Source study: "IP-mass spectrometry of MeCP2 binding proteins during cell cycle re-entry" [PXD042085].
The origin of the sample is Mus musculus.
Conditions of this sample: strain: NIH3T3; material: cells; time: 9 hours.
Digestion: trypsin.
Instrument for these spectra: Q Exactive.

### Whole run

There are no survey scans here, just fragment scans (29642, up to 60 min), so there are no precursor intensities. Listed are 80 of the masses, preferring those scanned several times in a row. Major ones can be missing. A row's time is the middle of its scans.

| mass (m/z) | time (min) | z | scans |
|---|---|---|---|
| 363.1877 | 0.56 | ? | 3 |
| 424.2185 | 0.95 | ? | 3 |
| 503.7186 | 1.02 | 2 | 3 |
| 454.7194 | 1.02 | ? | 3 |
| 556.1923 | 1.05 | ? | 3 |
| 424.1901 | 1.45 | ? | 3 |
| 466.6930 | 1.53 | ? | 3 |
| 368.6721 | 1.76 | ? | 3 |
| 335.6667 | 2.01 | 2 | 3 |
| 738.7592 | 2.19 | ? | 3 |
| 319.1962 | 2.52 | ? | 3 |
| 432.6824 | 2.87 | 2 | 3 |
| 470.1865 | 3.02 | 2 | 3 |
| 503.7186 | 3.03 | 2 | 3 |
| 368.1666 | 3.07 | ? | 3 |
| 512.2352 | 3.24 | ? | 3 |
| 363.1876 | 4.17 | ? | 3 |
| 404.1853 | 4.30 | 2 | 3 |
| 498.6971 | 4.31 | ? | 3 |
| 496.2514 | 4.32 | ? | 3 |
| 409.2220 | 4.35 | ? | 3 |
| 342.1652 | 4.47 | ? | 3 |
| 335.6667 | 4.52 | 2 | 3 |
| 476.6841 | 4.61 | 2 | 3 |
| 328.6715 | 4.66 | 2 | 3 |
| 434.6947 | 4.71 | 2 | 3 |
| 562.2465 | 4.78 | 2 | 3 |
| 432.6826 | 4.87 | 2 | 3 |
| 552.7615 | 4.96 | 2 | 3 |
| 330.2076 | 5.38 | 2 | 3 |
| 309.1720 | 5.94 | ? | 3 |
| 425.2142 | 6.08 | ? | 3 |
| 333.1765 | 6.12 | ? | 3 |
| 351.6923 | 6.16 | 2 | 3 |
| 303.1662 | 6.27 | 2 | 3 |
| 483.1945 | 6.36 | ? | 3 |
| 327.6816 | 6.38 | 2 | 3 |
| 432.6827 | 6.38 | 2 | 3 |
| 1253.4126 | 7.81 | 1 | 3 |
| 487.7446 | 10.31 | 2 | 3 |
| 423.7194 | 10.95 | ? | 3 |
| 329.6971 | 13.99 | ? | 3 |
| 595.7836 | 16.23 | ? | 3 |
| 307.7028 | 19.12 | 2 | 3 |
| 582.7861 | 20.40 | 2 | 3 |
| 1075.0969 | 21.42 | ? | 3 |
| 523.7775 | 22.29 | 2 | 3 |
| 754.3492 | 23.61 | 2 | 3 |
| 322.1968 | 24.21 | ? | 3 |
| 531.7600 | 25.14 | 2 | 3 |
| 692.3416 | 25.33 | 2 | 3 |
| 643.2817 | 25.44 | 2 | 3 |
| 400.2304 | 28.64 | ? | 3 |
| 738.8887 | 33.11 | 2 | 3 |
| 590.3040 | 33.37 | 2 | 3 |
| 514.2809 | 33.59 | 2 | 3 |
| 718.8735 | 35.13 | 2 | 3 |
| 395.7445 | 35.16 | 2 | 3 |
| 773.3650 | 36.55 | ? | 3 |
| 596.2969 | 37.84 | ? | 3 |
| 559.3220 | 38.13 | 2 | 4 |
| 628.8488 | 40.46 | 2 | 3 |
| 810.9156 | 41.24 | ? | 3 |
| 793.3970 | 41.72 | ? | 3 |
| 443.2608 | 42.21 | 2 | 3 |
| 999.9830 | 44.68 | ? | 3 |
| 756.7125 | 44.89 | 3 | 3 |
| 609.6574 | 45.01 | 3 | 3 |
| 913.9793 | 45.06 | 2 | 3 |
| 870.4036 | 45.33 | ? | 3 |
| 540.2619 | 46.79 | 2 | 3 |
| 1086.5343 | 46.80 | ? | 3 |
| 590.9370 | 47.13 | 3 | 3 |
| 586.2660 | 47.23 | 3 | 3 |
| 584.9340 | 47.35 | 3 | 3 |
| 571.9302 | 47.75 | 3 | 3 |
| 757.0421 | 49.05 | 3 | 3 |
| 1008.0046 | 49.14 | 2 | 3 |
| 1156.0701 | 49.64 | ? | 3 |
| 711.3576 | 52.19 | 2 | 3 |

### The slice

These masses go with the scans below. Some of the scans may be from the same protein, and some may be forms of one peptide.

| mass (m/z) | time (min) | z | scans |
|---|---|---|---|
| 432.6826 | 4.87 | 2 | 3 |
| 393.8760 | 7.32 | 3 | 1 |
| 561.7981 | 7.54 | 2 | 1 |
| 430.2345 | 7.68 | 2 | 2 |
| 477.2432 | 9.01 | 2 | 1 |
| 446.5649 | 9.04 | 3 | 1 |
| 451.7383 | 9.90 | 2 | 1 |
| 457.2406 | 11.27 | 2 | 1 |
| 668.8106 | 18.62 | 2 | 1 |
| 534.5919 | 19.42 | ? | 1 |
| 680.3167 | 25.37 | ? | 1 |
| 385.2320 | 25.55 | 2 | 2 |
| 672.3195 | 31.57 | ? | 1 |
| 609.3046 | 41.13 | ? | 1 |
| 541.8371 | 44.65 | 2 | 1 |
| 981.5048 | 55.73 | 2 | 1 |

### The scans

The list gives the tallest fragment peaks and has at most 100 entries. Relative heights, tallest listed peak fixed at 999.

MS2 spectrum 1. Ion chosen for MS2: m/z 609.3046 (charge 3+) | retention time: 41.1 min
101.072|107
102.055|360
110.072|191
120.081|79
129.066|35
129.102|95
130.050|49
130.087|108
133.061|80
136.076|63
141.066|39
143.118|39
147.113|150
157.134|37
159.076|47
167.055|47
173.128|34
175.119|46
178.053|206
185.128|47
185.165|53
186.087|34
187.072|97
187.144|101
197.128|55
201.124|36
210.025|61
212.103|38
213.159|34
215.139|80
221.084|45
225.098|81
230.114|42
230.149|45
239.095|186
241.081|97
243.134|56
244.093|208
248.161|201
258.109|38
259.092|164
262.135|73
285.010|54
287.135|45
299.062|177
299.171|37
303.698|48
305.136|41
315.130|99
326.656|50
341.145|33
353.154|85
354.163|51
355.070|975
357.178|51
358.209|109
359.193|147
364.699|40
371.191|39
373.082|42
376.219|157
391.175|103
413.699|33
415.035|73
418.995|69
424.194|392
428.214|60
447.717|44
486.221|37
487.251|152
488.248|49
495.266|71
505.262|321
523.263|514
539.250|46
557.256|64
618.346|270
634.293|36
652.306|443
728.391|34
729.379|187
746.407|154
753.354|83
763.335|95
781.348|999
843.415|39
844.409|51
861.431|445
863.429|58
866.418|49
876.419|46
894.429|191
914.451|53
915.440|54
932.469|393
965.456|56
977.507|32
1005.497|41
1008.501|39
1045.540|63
Match: HSQAVEELADQLEQTK
Confidence in the match: 99%
Protein: Myosin-9 (Myh9, Q8VDD5)
Identified fragments:
101.072,imm(Q)
102.055,imm(E)
110.072,imm(H)
129.102,y1-H2O+
130.087,y1-NH3+
147.113,y1+
157.134,internal LA-CO
159.076,internal AD-CO
185.128,internal LA
187.072,internal AD
212.103,internal QT-H2O
215.139,internal EL-CO
225.098,b2+
230.114,internal QT
230.149,y2-H2O+
241.081,internal EE-H2O
243.134,internal EL
244.093,internal DQ
248.161,y2+
258.109,internal EQ
259.092,internal EE
262.135,b5++
287.135,internal SQA
299.171,internal QAV
315.130,internal ADQ
326.656,b6++
353.154,b3+
357.178,internal DQL
358.209,y3-H2O+
359.193,y3-NH3+
364.699,y6-H2O++
371.191,internal QLE
376.219,y3+
391.175,b7++
424.194,b4+
428.214,internal QAVE
447.717,b8++
486.221,internal DQLE
487.251,y4-H2O+
495.266,a5+
505.262,y4+
523.263,b5+
618.346,y5+
634.293,b6-H2O+
652.306,b6+
728.391,y6-H2O+
729.379,y6-NH3+
746.407,y6+
753.354,a7+
763.335,b7-H2O+
781.348,b7+
843.415,y7-H2O+
844.409,y7-NH3+
861.431,y7+
876.419,b8-H2O+
894.429,b8+
914.451,y8-H2O+
915.440,y8-NH3+
932.469,y8+

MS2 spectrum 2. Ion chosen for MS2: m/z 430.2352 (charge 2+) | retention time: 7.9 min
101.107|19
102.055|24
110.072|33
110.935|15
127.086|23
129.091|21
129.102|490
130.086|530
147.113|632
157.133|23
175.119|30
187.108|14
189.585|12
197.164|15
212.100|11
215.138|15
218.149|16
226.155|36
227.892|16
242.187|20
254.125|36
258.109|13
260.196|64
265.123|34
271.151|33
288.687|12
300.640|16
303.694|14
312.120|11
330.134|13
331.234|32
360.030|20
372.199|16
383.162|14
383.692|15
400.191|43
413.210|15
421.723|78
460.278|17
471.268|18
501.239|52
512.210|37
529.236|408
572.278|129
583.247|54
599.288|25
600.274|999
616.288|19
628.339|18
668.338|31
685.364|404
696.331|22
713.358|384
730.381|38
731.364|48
Match: NREEAIK
Confidence in the match: 98%
Protein: Myosin-9 (Myh9, Q8VDD5)
Identified fragments:
101.107,imm(K)
102.055,imm(E)
129.102,y1-H2O+
130.086,y1-NH3+
147.113,y1+
242.187,y2-H2O+
254.125,b2-NH3+
260.196,y2+
265.123,b4++
271.151,b2+
300.640,b5++
331.234,y3+
372.199,a3+
400.191,b3+
421.723,prec-NH3++
460.278,y4+
501.239,a4+
512.210,b4-NH3+
529.236,b4+
572.278,a5+
583.247,b5-NH3+
600.274,b5+
685.364,a6+
696.331,b6-NH3+
713.358,b6+

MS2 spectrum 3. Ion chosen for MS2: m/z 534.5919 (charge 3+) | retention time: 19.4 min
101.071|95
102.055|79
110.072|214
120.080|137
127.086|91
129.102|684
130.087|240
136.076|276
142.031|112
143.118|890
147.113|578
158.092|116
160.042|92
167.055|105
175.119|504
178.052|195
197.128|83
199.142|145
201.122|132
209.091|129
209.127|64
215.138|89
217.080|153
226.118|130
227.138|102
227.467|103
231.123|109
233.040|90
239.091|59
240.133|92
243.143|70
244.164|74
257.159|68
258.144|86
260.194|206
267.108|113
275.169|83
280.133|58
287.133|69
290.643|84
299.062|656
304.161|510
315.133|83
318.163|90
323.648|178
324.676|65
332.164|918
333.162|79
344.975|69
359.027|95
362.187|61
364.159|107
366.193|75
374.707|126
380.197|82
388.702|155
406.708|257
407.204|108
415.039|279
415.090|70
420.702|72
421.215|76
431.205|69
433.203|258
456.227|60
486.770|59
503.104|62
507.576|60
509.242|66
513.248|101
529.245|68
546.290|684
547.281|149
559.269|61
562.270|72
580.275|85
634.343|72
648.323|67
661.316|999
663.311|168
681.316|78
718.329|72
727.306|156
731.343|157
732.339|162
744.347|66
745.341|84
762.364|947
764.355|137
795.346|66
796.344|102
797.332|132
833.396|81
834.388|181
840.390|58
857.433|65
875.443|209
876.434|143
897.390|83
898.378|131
Match: NKHEAM[Oxidation]ITDLEER
Confidence in the match: 98%
Protein: Myosin-9 (Myh9, Q8VDD5)
Identified fragments:
102.055,imm(E)
110.072,imm(H)
158.092,y1-NH3+
175.119,y1+
226.118,b2-NH3+
243.143,b2+
287.133,y2-NH3+
290.643,b5++
304.161,y2+
332.164,internal AM[Oxidation]I
362.187,b3-H2O+
364.159,b6++
380.197,b3+
420.702,b7++
433.203,y3+
509.242,b4+
546.290,y4+
562.270,b5-H2O+
580.275,b5+
661.316,y5+
663.311,b6-CH4SO+
727.306,b6+
744.347,y6-H2O+
745.341,y6-NH3+
762.364,y6+
840.390,b7+
857.433,y7-H2O+
875.443,y7+

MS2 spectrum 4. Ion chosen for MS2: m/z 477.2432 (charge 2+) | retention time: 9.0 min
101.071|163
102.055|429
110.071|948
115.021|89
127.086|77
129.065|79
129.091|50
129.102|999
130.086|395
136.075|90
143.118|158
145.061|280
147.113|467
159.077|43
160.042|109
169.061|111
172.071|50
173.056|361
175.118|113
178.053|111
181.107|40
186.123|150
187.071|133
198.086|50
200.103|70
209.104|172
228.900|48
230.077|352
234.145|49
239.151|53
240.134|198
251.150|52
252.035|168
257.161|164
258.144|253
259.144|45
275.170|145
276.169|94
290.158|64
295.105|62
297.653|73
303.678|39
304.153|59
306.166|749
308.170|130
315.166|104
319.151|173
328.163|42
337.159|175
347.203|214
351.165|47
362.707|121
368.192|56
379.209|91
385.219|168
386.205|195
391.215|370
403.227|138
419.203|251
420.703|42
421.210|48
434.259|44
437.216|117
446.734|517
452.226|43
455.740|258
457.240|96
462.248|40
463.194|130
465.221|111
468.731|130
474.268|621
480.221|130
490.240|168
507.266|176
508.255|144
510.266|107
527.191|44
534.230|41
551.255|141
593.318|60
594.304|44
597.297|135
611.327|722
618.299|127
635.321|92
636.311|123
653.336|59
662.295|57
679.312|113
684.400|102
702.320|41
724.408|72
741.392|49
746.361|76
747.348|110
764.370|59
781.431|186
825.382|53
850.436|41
Match: [Carbamyl]-EGIHAQQK
Confidence in the match: 90%
Protein: Alpha-S1-casein (CSN1S1, P02662, Bos taurus), a common contaminant
Identified fragments:
101.071,imm(Q)
102.055,imm(E)
110.071,imm(H)
129.102,y1-H2O+
130.086,y1-NH3+
145.061,a1+
147.113,y1+
173.056,b1+
181.107,internal HA-CO
200.103,internal AQ
209.104,internal HA
230.077,b2+
251.150,internal IH
257.161,y2-H2O+
258.144,y2-NH3+
275.170,y2+
297.653,y5-NH3++
306.166,y5++
308.170,internal GIH
315.166,a3+
328.163,internal AQQ
337.159,internal HAQ
362.707,y6++
379.209,internal GIHA
385.219,y3-H2O+
386.205,y3-NH3+
391.215,y7++
403.227,y3+
452.226,a4+
457.240,y4-NH3+
465.221,internal HAQQ
468.731,prec-NH3++
474.268,y4+
480.221,b4+
551.255,b5+
594.304,y5-NH3+
611.327,y5+
662.295,b6-NH3+
679.312,b6+
724.408,y6+
781.431,y7+

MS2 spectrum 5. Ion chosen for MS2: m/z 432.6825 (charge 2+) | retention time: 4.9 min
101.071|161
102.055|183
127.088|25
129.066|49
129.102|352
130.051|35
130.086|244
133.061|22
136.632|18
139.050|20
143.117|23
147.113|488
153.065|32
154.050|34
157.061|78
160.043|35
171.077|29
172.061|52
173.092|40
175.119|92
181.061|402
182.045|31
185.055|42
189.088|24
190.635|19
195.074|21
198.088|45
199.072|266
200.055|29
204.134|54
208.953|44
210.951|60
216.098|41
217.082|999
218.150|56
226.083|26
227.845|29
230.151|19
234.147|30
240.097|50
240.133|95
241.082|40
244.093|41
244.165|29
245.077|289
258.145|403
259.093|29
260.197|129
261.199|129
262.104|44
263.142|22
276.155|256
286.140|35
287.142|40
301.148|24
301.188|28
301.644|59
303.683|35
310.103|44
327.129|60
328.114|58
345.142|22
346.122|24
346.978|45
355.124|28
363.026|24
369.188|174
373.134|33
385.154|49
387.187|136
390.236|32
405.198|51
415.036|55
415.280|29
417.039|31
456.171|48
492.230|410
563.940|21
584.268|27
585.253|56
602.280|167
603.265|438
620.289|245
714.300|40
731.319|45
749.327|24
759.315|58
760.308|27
Match: DEQSEEK
Confidence in the match: 99%
Protein: Myosin-9 (Myh9, Q8VDD5)
Identified fragments:
101.071,imm(Q)
102.055,imm(E)
129.102,y1-H2O+
130.086,y1-NH3+
147.113,y1+
198.088,internal QS-H2O
216.098,internal QS
217.082,a2+
241.082,internal EE-H2O
245.077,b2+
258.145,y2-H2O+
259.093,internal EE
276.155,y2+
301.644,y5-H2O++
328.114,internal SEE-H2O
345.142,a3+
346.122,internal SEE
355.124,b3-H2O+
373.134,b3+
387.187,y3-H2O+
405.198,y3+
492.230,y4+
602.280,y5-H2O+
603.265,y5-NH3+
620.289,y5+
731.319,y6-H2O+
749.327,y6+

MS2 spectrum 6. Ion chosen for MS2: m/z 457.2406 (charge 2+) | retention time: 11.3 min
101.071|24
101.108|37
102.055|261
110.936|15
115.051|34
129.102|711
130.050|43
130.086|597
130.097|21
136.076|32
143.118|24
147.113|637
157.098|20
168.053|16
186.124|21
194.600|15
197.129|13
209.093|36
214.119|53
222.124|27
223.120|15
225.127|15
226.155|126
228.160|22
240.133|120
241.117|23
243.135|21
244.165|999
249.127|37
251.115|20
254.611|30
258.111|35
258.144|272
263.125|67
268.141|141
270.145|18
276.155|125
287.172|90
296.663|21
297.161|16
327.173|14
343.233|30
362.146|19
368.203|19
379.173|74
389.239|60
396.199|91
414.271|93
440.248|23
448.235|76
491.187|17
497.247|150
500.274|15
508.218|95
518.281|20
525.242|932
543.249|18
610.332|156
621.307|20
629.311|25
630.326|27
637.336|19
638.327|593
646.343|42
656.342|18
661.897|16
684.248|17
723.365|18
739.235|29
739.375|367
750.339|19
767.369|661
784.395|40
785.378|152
Match: [Gln->pyro-Glu]-QRQELEK
Confidence in the match: 99%
Protein: Myosin-9 (Myh9, Q8VDD5) (or a close relative)
Identified fragments:
101.071,imm(Q)
101.108,imm(K)
102.055,imm(E)
129.102,y1-H2O+
130.086,y1-NH3+
147.113,y1+
243.135,internal EL
251.115,b2-NH3+
254.611,b4-NH3++
258.111,internal QE
258.144,y2-H2O+
263.125,b4++
268.141,b2+
276.155,y2+
368.203,a3+
379.173,b3-NH3+
389.239,y3+
396.199,b3+
448.235,prec-H2O++
497.247,a4+
500.274,y4-H2O+
508.218,b4-NH3+
518.281,y4+
525.242,b4+
610.332,a5+
629.311,y5-NH3+
638.327,b5+
646.343,y5+
739.375,a6+
750.339,b6-NH3+
767.369,b6+

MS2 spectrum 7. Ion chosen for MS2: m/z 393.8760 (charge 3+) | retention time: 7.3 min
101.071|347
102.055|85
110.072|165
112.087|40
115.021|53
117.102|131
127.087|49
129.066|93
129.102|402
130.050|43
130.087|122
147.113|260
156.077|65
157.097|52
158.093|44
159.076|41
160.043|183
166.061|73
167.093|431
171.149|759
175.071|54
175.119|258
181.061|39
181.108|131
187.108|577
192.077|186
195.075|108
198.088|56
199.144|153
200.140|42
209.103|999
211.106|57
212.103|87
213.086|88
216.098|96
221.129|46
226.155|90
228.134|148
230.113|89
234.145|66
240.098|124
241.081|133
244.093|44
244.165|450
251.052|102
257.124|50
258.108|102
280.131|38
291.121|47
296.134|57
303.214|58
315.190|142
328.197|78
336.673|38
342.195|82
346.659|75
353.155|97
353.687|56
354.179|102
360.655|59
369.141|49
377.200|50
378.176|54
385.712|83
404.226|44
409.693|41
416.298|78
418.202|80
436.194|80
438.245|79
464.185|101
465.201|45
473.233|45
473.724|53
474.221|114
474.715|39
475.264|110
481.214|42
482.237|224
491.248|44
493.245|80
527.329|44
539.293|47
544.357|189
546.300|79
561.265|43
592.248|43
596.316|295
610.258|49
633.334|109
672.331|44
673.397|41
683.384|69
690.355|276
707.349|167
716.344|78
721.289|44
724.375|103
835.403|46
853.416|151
Match: VVQEQGTH[Carbamidomethyl]PK
Confidence in the match: 90%
Protein: Myosin-9 (Myh9, Q8VDD5)
Identified fragments:
101.071,imm(Q)
102.055,imm(E)
110.072,imm(H)
129.102,y1-H2O+
130.087,y1-NH3+
147.113,y1+
171.149,a2+
199.144,b2+
226.155,y2-H2O+
244.165,y2+
353.155,internal GTH[Carbamidomethyl]
353.687,y6-H2O++
354.179,y6-NH3++
418.202,y7-H2O++
438.245,y3+
481.214,internal QGTH[Carbamidomethyl]
482.237,y8-H2O++
539.293,y4+
596.316,y5+
707.349,y6-NH3+
724.375,y6+
835.403,y7-H2O+
853.416,y7+

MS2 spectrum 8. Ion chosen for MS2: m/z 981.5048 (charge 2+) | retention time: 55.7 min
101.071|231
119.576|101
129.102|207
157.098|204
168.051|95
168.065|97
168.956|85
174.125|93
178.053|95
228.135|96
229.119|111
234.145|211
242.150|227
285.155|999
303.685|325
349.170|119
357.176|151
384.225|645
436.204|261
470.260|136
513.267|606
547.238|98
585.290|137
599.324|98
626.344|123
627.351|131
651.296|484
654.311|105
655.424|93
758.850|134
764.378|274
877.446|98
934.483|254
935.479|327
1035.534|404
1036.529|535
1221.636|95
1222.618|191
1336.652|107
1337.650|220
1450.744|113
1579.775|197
Match: [Carbamyl]-LQVELDSVTGLLSQSDSK
Confidence in the match: 90%
Protein: Myosin-9 (Myh9, Q8VDD5)
Identified fragments:
101.071,imm(Q)
129.102,a1+
157.098,b1+
228.135,internal QV
229.119,internal VE
234.145,y2+
285.155,b2+
349.170,y3+
357.176,internal QVE
384.225,b3+
436.204,y4+
470.260,internal QVEL
513.267,b4+
547.238,y5-NH3+
626.344,b5+
651.296,y6+
764.378,y7+
934.483,y9+
1035.534,y10+
1221.636,y12+
1336.652,y13+

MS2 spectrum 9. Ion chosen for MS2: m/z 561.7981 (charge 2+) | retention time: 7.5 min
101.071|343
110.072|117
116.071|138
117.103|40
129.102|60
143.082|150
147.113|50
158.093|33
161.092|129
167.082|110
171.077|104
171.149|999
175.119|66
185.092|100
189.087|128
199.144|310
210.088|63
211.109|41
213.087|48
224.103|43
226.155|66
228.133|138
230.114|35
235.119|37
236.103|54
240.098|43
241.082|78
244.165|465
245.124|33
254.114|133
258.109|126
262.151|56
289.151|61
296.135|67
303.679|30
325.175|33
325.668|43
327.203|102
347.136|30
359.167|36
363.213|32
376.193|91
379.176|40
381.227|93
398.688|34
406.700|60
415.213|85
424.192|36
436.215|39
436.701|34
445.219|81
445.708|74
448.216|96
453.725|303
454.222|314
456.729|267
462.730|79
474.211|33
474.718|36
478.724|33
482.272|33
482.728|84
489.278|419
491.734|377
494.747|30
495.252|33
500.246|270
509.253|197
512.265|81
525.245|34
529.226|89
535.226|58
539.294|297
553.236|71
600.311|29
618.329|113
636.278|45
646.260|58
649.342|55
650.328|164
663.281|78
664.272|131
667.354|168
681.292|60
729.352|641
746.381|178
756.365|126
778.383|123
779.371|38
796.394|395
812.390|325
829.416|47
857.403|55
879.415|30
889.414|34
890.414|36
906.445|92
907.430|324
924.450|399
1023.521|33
Compared with scan 7, this peptide measures about 57.02 Da lighter. Shared peaks include that scan's b2+, y1+ and y2+. Moved by the same mass: that scan's y3+ to 381.227, y4+ to 482.272, y5+ to 539.294, y6+ to 667.354, y7+ to 796.394.
Match: VVQEQGTHPK
Confidence in the match: 99%
Protein: Myosin-9 (Myh9, Q8VDD5)
Identified fragments:
101.071,imm(Q)
110.072,imm(H)
129.102,y1-H2O+
147.113,y1+
171.149,a2+
199.144,b2+
226.155,y2-H2O+
228.133,internal VQ
230.114,internal QE-CO
235.119,internal HP
240.098,internal QE-H2O
244.165,y2+
258.109,internal QE
296.135,internal GTH
325.175,y6-H2O++
325.668,y6-NH3++
327.203,b3+
363.213,y3-H2O+
381.227,y3+
424.192,internal QGTH
453.725,y8-H2O++
454.222,y8-NH3++
462.730,y8++
482.272,y4+
512.265,y9++
539.294,y5+
649.342,y6-H2O+
650.328,y6-NH3+
667.354,y6+
778.383,y7-H2O+
779.371,y7-NH3+
796.394,y7+
906.445,y8-H2O+
907.430,y8-NH3+
924.450,y8+
1023.521,y9+

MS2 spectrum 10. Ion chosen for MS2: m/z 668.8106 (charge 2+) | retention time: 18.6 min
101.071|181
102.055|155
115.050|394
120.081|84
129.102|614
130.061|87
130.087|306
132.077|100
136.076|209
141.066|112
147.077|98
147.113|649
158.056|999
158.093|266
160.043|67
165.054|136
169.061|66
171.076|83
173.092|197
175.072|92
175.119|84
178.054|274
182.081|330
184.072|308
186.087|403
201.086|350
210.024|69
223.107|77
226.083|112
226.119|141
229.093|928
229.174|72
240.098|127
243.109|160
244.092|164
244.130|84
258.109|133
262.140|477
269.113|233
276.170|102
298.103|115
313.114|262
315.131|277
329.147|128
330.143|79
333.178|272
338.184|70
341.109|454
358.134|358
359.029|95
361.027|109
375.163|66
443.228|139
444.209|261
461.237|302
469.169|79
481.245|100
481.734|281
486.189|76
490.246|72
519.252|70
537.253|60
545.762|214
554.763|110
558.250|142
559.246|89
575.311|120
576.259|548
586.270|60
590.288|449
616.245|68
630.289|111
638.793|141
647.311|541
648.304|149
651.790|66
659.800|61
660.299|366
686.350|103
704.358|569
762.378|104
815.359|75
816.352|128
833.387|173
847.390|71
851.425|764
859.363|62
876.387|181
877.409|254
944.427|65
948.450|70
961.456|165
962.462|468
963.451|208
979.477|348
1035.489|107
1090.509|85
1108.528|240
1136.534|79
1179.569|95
Match: [Carbamyl]-NAEQFKDQADK
Confidence in the match: 85%
Alternative assignments: anything else (prob. 15%)
Protein: Myosin-9 (Myh9, Q8VDD5)
Identified fragments:
101.071,imm(Q)
102.055,imm(E)
120.081,imm(F)
129.102,y1-H2O+
130.061,a1+
130.087,y1-NH3+
147.113,y1+
158.056,b1+
173.092,internal AE-CO
201.086,internal AE
229.093,b2+
240.098,internal EQ-H2O
244.092,internal DQ
244.130,y2-H2O+
258.109,internal EQ
262.140,y2+
276.170,internal FK
315.131,internal DQA
329.147,internal AEQ
330.143,a3+
333.178,y3+
341.109,b3-NH3+
358.134,b3+
443.228,y4-H2O+
444.209,y4-NH3+
461.237,y4+
469.169,b4-NH3+
481.245,y8-H2O++
481.734,y8-NH3++
486.189,b4+
490.246,y8++
545.762,y9-H2O++
554.763,y9++
558.250,y5-H2O+
576.259,y5+
590.288,y10++
659.800,prec-H2O++
660.299,prec-NH3++
686.350,y6-H2O+
704.358,y6+
851.425,y7+
859.363,b7-NH3+
876.387,b7+
962.462,y8-NH3+
979.477,y8+
1090.509,y9-H2O+
1108.528,y9+
1179.569,y10+

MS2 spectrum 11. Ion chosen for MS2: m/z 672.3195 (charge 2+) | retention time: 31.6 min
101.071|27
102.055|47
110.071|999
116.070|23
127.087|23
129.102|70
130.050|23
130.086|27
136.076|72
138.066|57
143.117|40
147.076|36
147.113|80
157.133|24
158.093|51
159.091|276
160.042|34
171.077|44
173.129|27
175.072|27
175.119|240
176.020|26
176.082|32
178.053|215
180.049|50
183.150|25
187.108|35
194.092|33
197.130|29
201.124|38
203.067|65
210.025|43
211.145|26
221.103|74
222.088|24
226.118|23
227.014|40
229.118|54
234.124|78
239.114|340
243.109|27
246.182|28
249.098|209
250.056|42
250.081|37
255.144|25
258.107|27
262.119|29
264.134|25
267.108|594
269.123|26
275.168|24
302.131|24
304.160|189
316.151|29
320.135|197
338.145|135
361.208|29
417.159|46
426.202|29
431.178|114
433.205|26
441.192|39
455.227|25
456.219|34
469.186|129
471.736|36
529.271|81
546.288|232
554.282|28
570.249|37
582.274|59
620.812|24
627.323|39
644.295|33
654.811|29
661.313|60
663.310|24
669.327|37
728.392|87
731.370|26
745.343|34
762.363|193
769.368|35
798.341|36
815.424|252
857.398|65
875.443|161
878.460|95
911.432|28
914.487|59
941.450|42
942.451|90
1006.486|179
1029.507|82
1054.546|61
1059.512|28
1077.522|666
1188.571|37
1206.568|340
Compared with scan 3, this peptide measures about 258.13 Da lighter. The peaks in common include scan 3's y1+, y2+, y3+, y4+, y5+, y6+ and y7+. Shifted by that mass: scan 3's b6+ to 469.186 (b4+ here), b7+ to 582.274 (b5+ here).
Match: HEAMITDLEER
Confidence in the match: 99%
Protein: Myosin-9 (Myh9, Q8VDD5)
Identified fragments:
102.055,imm(E)
110.071,imm(H)
158.093,y1-NH3+
175.119,y1+
201.124,internal DL-CO
229.118,internal DL
239.114,a2+
249.098,b2-H2O+
267.108,b2+
304.160,y2+
320.135,b3-H2O+
338.145,b3+
433.205,y3+
441.192,a4+
456.219,b8++
469.186,b4+
546.288,y4+
582.274,b5+
644.295,y5-NH3+
661.313,y5+
663.310,prec-H2O++
745.343,y6-NH3+
762.363,y6+
798.341,b7+
875.443,y7+
911.432,b8+
1006.486,y8+
1059.512,y9-H2O+
1077.522,y9+
1206.568,y10+

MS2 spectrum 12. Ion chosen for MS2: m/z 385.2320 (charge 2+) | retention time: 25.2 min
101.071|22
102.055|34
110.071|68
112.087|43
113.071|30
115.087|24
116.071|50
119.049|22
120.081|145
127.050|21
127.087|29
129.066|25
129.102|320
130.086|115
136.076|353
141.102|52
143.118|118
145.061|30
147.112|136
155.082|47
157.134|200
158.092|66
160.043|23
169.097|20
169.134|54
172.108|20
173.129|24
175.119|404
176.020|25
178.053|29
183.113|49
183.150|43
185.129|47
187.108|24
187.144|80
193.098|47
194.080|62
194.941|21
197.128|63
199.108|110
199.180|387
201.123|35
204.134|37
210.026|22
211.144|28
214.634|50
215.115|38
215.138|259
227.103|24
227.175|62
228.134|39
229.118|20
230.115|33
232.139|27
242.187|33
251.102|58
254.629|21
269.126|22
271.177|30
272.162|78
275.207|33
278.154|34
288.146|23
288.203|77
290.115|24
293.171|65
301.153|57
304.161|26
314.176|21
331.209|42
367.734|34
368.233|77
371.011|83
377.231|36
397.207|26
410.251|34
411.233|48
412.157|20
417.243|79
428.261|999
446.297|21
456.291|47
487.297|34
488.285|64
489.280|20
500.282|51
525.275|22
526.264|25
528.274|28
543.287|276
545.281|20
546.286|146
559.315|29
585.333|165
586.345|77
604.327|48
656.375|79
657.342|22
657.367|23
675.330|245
Match: LVEPVGR
Confidence in the match: 50%
Alternative assignments: LLDPVGR (prob. 10%); anything else (prob. 40%)
Identified fragments (best match):
102.055,imm(E)
112.087,imm(R-NH3)
158.092,y1-NH3+
175.119,y1+
214.634,y4++
215.115,y2-NH3+
232.139,y2+
331.209,y3+
410.251,y4-H2O+
411.233,y4-NH3+
428.261,y4+
656.375,y6+

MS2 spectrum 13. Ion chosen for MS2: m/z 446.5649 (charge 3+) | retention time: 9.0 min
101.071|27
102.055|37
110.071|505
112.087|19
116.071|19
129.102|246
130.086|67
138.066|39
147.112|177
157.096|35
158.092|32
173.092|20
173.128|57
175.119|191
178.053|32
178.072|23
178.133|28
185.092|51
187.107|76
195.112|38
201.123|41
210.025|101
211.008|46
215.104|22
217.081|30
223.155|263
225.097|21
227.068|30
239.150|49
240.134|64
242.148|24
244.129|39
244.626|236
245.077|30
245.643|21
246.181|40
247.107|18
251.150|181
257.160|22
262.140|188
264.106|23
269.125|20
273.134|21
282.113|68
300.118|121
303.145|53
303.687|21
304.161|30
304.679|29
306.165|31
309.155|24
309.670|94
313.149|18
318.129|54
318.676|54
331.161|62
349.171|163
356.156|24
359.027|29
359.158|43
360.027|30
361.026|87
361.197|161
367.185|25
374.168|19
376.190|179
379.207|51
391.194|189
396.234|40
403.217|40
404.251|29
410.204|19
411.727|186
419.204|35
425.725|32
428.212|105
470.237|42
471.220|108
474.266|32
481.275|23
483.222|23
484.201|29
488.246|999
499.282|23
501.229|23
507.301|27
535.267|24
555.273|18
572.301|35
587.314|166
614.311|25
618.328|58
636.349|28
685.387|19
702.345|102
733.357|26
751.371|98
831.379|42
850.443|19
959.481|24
Match: HIQKEDVPSER
Confidence in the match: 99%
Protein: Alpha-S1-casein (CSN1S1, P02662, Bos taurus), a common contaminant
Identified fragments:
101.071,imm(Q)
102.055,imm(E)
110.071,imm(H)
112.087,imm(R-NH3)
157.096,internal PS-CO
158.092,y1-NH3+
175.119,y1+
185.092,internal PS
187.107,internal DV-CO
215.104,internal DV
217.081,internal SE
223.155,a2+
227.068,internal ED-H2O
242.148,internal IQ
244.626,y4++
245.077,internal ED
245.643,b4-NH3++
251.150,b2+
257.160,internal QK
304.161,y2+
309.670,b5-H2O++
318.676,b5++
361.197,b3-H2O+
367.185,b6-H2O++
374.168,y3-NH3+
376.190,b6++
379.207,b3+
391.194,y3+
425.725,b7++
470.237,y4-H2O+
471.220,y4-NH3+
488.246,y4+
501.229,internal QKED
507.301,b4+
535.267,y9-H2O++
587.314,y5+
618.328,b5-H2O+
636.349,b5+
702.345,y6+
733.357,b6-H2O+
751.371,b6+
831.379,y7+
850.443,b7+
959.481,y8+

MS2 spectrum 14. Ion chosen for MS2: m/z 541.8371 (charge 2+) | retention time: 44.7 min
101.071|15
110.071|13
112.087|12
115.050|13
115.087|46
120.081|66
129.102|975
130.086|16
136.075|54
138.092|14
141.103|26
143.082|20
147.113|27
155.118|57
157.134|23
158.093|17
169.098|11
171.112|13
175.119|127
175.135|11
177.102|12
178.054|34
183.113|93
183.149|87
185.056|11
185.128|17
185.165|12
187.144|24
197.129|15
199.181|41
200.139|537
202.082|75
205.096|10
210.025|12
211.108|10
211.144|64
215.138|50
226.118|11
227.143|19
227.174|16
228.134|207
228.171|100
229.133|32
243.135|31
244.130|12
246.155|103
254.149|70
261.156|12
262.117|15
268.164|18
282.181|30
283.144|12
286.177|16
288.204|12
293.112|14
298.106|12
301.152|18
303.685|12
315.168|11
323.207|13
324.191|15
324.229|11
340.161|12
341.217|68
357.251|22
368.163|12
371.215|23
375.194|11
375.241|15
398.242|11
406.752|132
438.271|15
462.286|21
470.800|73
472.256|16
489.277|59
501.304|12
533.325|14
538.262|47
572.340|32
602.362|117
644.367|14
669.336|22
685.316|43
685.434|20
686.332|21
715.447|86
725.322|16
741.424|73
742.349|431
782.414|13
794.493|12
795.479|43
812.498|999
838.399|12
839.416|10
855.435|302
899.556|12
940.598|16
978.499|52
Match: [Carbamyl]-VKPLLNSIR
Confidence in the match: 85%
Alternative assignments: anything else (prob. 15%)
Protein: Myosin-9 (Myh9, Q8VDD5)
Identified fragments:
112.087,imm(R-NH3)
115.087,a1+
143.082,b1+
158.093,y1-NH3+
175.119,y1+
254.149,b2-NH3+
288.204,y2+
315.168,internal LNS
324.229,internal PLL
341.217,internal LLN
398.242,b7++
406.752,y7++
438.271,internal PLLN
462.286,y8-NH3++
470.800,y8++
472.256,y4-NH3+
489.277,y4+
533.325,prec-NH3++
602.362,y5+
715.447,y6+
794.493,y7-H2O+
795.479,b7+
812.498,y7+
940.598,y8+

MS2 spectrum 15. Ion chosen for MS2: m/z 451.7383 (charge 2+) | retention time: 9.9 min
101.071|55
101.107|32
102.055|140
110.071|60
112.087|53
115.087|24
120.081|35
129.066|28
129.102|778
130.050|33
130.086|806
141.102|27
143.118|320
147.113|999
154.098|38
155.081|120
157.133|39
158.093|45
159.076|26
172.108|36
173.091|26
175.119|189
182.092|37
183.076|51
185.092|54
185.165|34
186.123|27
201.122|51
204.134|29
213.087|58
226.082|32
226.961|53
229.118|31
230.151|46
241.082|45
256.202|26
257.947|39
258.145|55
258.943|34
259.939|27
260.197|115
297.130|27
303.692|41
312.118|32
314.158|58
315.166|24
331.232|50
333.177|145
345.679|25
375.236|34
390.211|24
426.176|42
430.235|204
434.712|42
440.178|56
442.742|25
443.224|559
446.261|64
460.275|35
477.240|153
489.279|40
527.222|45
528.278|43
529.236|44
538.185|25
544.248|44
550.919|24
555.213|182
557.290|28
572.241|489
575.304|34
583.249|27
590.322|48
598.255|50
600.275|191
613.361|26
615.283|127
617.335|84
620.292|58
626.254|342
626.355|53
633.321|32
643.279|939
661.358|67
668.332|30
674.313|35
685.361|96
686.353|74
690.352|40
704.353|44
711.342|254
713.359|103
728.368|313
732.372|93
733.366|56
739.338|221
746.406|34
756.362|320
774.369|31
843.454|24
Relative to scan 2, the neutral mass is about 43.01 Da heavier. Recurring here: that scan's y1+, y2+, y3+ and y4+. Shifted by that mass: that scan's b2+ to 314.158, b4+ to 572.241, b5+ to 643.279, b6+ to 756.362.
Match: [Carbamyl]-NREEAIK
Confidence in the match: 80%
Alternative assignments: anything else (prob. 20%)
Protein: Myosin-9 (Myh9, Q8VDD5), if the peptide is right
Identified fragments:
101.107,imm(K)
102.055,imm(E)
112.087,imm(R-NH3)
129.102,y1-H2O+
130.086,y1-NH3+
147.113,y1+
260.197,y2+
297.130,b2-NH3+
314.158,b2+
331.232,y3+
426.176,b3-NH3+
443.224,prec-NH3++
460.275,y4+
544.248,a4+
555.213,b4-NH3+
572.241,b4+
615.283,a5+
626.254,b5-NH3+
643.279,b5+
728.368,a6+
739.338,b6-NH3+
756.362,b6+

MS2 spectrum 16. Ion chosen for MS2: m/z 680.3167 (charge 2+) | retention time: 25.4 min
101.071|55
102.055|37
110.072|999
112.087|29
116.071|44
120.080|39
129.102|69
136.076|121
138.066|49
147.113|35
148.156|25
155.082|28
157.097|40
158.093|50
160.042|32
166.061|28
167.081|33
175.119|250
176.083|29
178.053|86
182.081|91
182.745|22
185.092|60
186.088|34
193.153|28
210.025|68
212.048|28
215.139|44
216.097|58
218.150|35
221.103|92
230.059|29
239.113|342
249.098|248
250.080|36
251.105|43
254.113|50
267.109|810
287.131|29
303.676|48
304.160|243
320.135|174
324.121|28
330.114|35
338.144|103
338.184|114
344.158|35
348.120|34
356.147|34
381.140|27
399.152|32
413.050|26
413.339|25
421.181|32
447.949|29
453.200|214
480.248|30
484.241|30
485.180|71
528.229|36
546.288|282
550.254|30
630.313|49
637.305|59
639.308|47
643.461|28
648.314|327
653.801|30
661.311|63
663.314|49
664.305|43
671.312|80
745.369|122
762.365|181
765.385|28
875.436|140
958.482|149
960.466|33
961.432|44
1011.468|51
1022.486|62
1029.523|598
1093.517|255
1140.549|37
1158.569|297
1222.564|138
Relative to scan 11, this peptide measures about 15.99 Da heavier. The peaks in common include scan 11's b2+, b3+, y1+, y2+, y4+, y5+, y6+ and y7+. Moved by the same mass: that scan's b4+ to 485.180, y8+ to 1022.486, y9+ to 1093.517, y10+ to 1222.564.
Match: HEAM[Oxidation]ITDLEER
Confidence in the match: 99%
Protein: Myosin-9 (Myh9, Q8VDD5)
Identified fragments:
102.055,imm(E)
110.072,imm(H)
112.087,imm(R-NH3)
158.093,y1-NH3+
175.119,y1+
215.139,internal IT
239.113,a2+
249.098,b2-H2O+
267.109,b2+
287.131,y2-NH3+
304.160,y2+
320.135,b3-H2O+
330.114,internal EAM[Oxidation]-H2O
338.144,b3+
348.120,internal EAM[Oxidation]
421.181,b4-CH4SO+
485.180,b4+
546.288,y4+
648.314,prec-CH4SO++
661.311,y5+
671.312,prec-H2O++
762.365,y6+
875.436,y7+
958.482,y8-CH4SO+
1022.486,y8+
1029.523,y9-CH4SO+
1093.517,y9+
1158.569,y10-CH4SO+
1222.564,y10+

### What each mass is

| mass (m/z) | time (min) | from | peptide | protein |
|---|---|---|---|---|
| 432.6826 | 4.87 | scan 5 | DEQSEEK | Myh9 |
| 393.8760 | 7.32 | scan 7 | VVQEQGTH[Carbamidomethyl]PK | Myh9 |
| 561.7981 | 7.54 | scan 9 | VVQEQGTHPK | Myh9 |
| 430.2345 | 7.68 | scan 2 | NREEAIK | Myh9 |
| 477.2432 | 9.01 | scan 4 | [Carbamyl]-EGIHAQQK | CSN1S1 of Bos taurus, a contaminant |
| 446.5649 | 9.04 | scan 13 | HIQKEDVPSER | CSN1S1 of Bos taurus, a contaminant |
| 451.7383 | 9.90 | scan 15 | [Carbamyl]-NREEAIK (uncertain) | Myh9, if the peptide is right |
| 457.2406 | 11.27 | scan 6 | [Gln->pyro-Glu]-QRQELEK | Myh9 (or a close relative) |
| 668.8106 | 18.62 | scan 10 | [Carbamyl]-NAEQFKDQADK | Myh9 |
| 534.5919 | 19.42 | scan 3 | NKHEAM[Oxidation]ITDLEER | Myh9 |
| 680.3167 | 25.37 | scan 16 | HEAM[Oxidation]ITDLEER | Myh9 |
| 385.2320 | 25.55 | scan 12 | LVEPVGR (uncertain) | - |
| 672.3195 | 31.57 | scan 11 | HEAMITDLEER | Myh9 |
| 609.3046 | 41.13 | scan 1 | HSQAVEELADQLEQTK | Myh9 |
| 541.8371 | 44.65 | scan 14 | [Carbamyl]-VKPLLNSIR | Myh9 |
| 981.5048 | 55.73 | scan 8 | [Carbamyl]-LQVELDSVTGLLSQSDSK | Myh9 |

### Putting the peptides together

- Scans 1, 2, 3, 5, 6, 7, 8, 9, 10, 11, 14 and 16: 10 peptides of Myosin-9 (Myh9, Q8VDD5). These scans cover residues 546-555, 834-842, 1023-1035, 1042-1048, 1194-1209, 1278-1295, 1577-1583, 1632-1638 and 1857-1867 of its 1960 residues. 1 of the peptides could also come from a close relative. Scan 15 may belong here too.
- Scans 4 and 13: 2 peptides of Alpha-S1-casein (CSN1S1, P02662, Bos taurus), a common contaminant. These scans cover residues 95-105 and 140-147 of its 214 residues.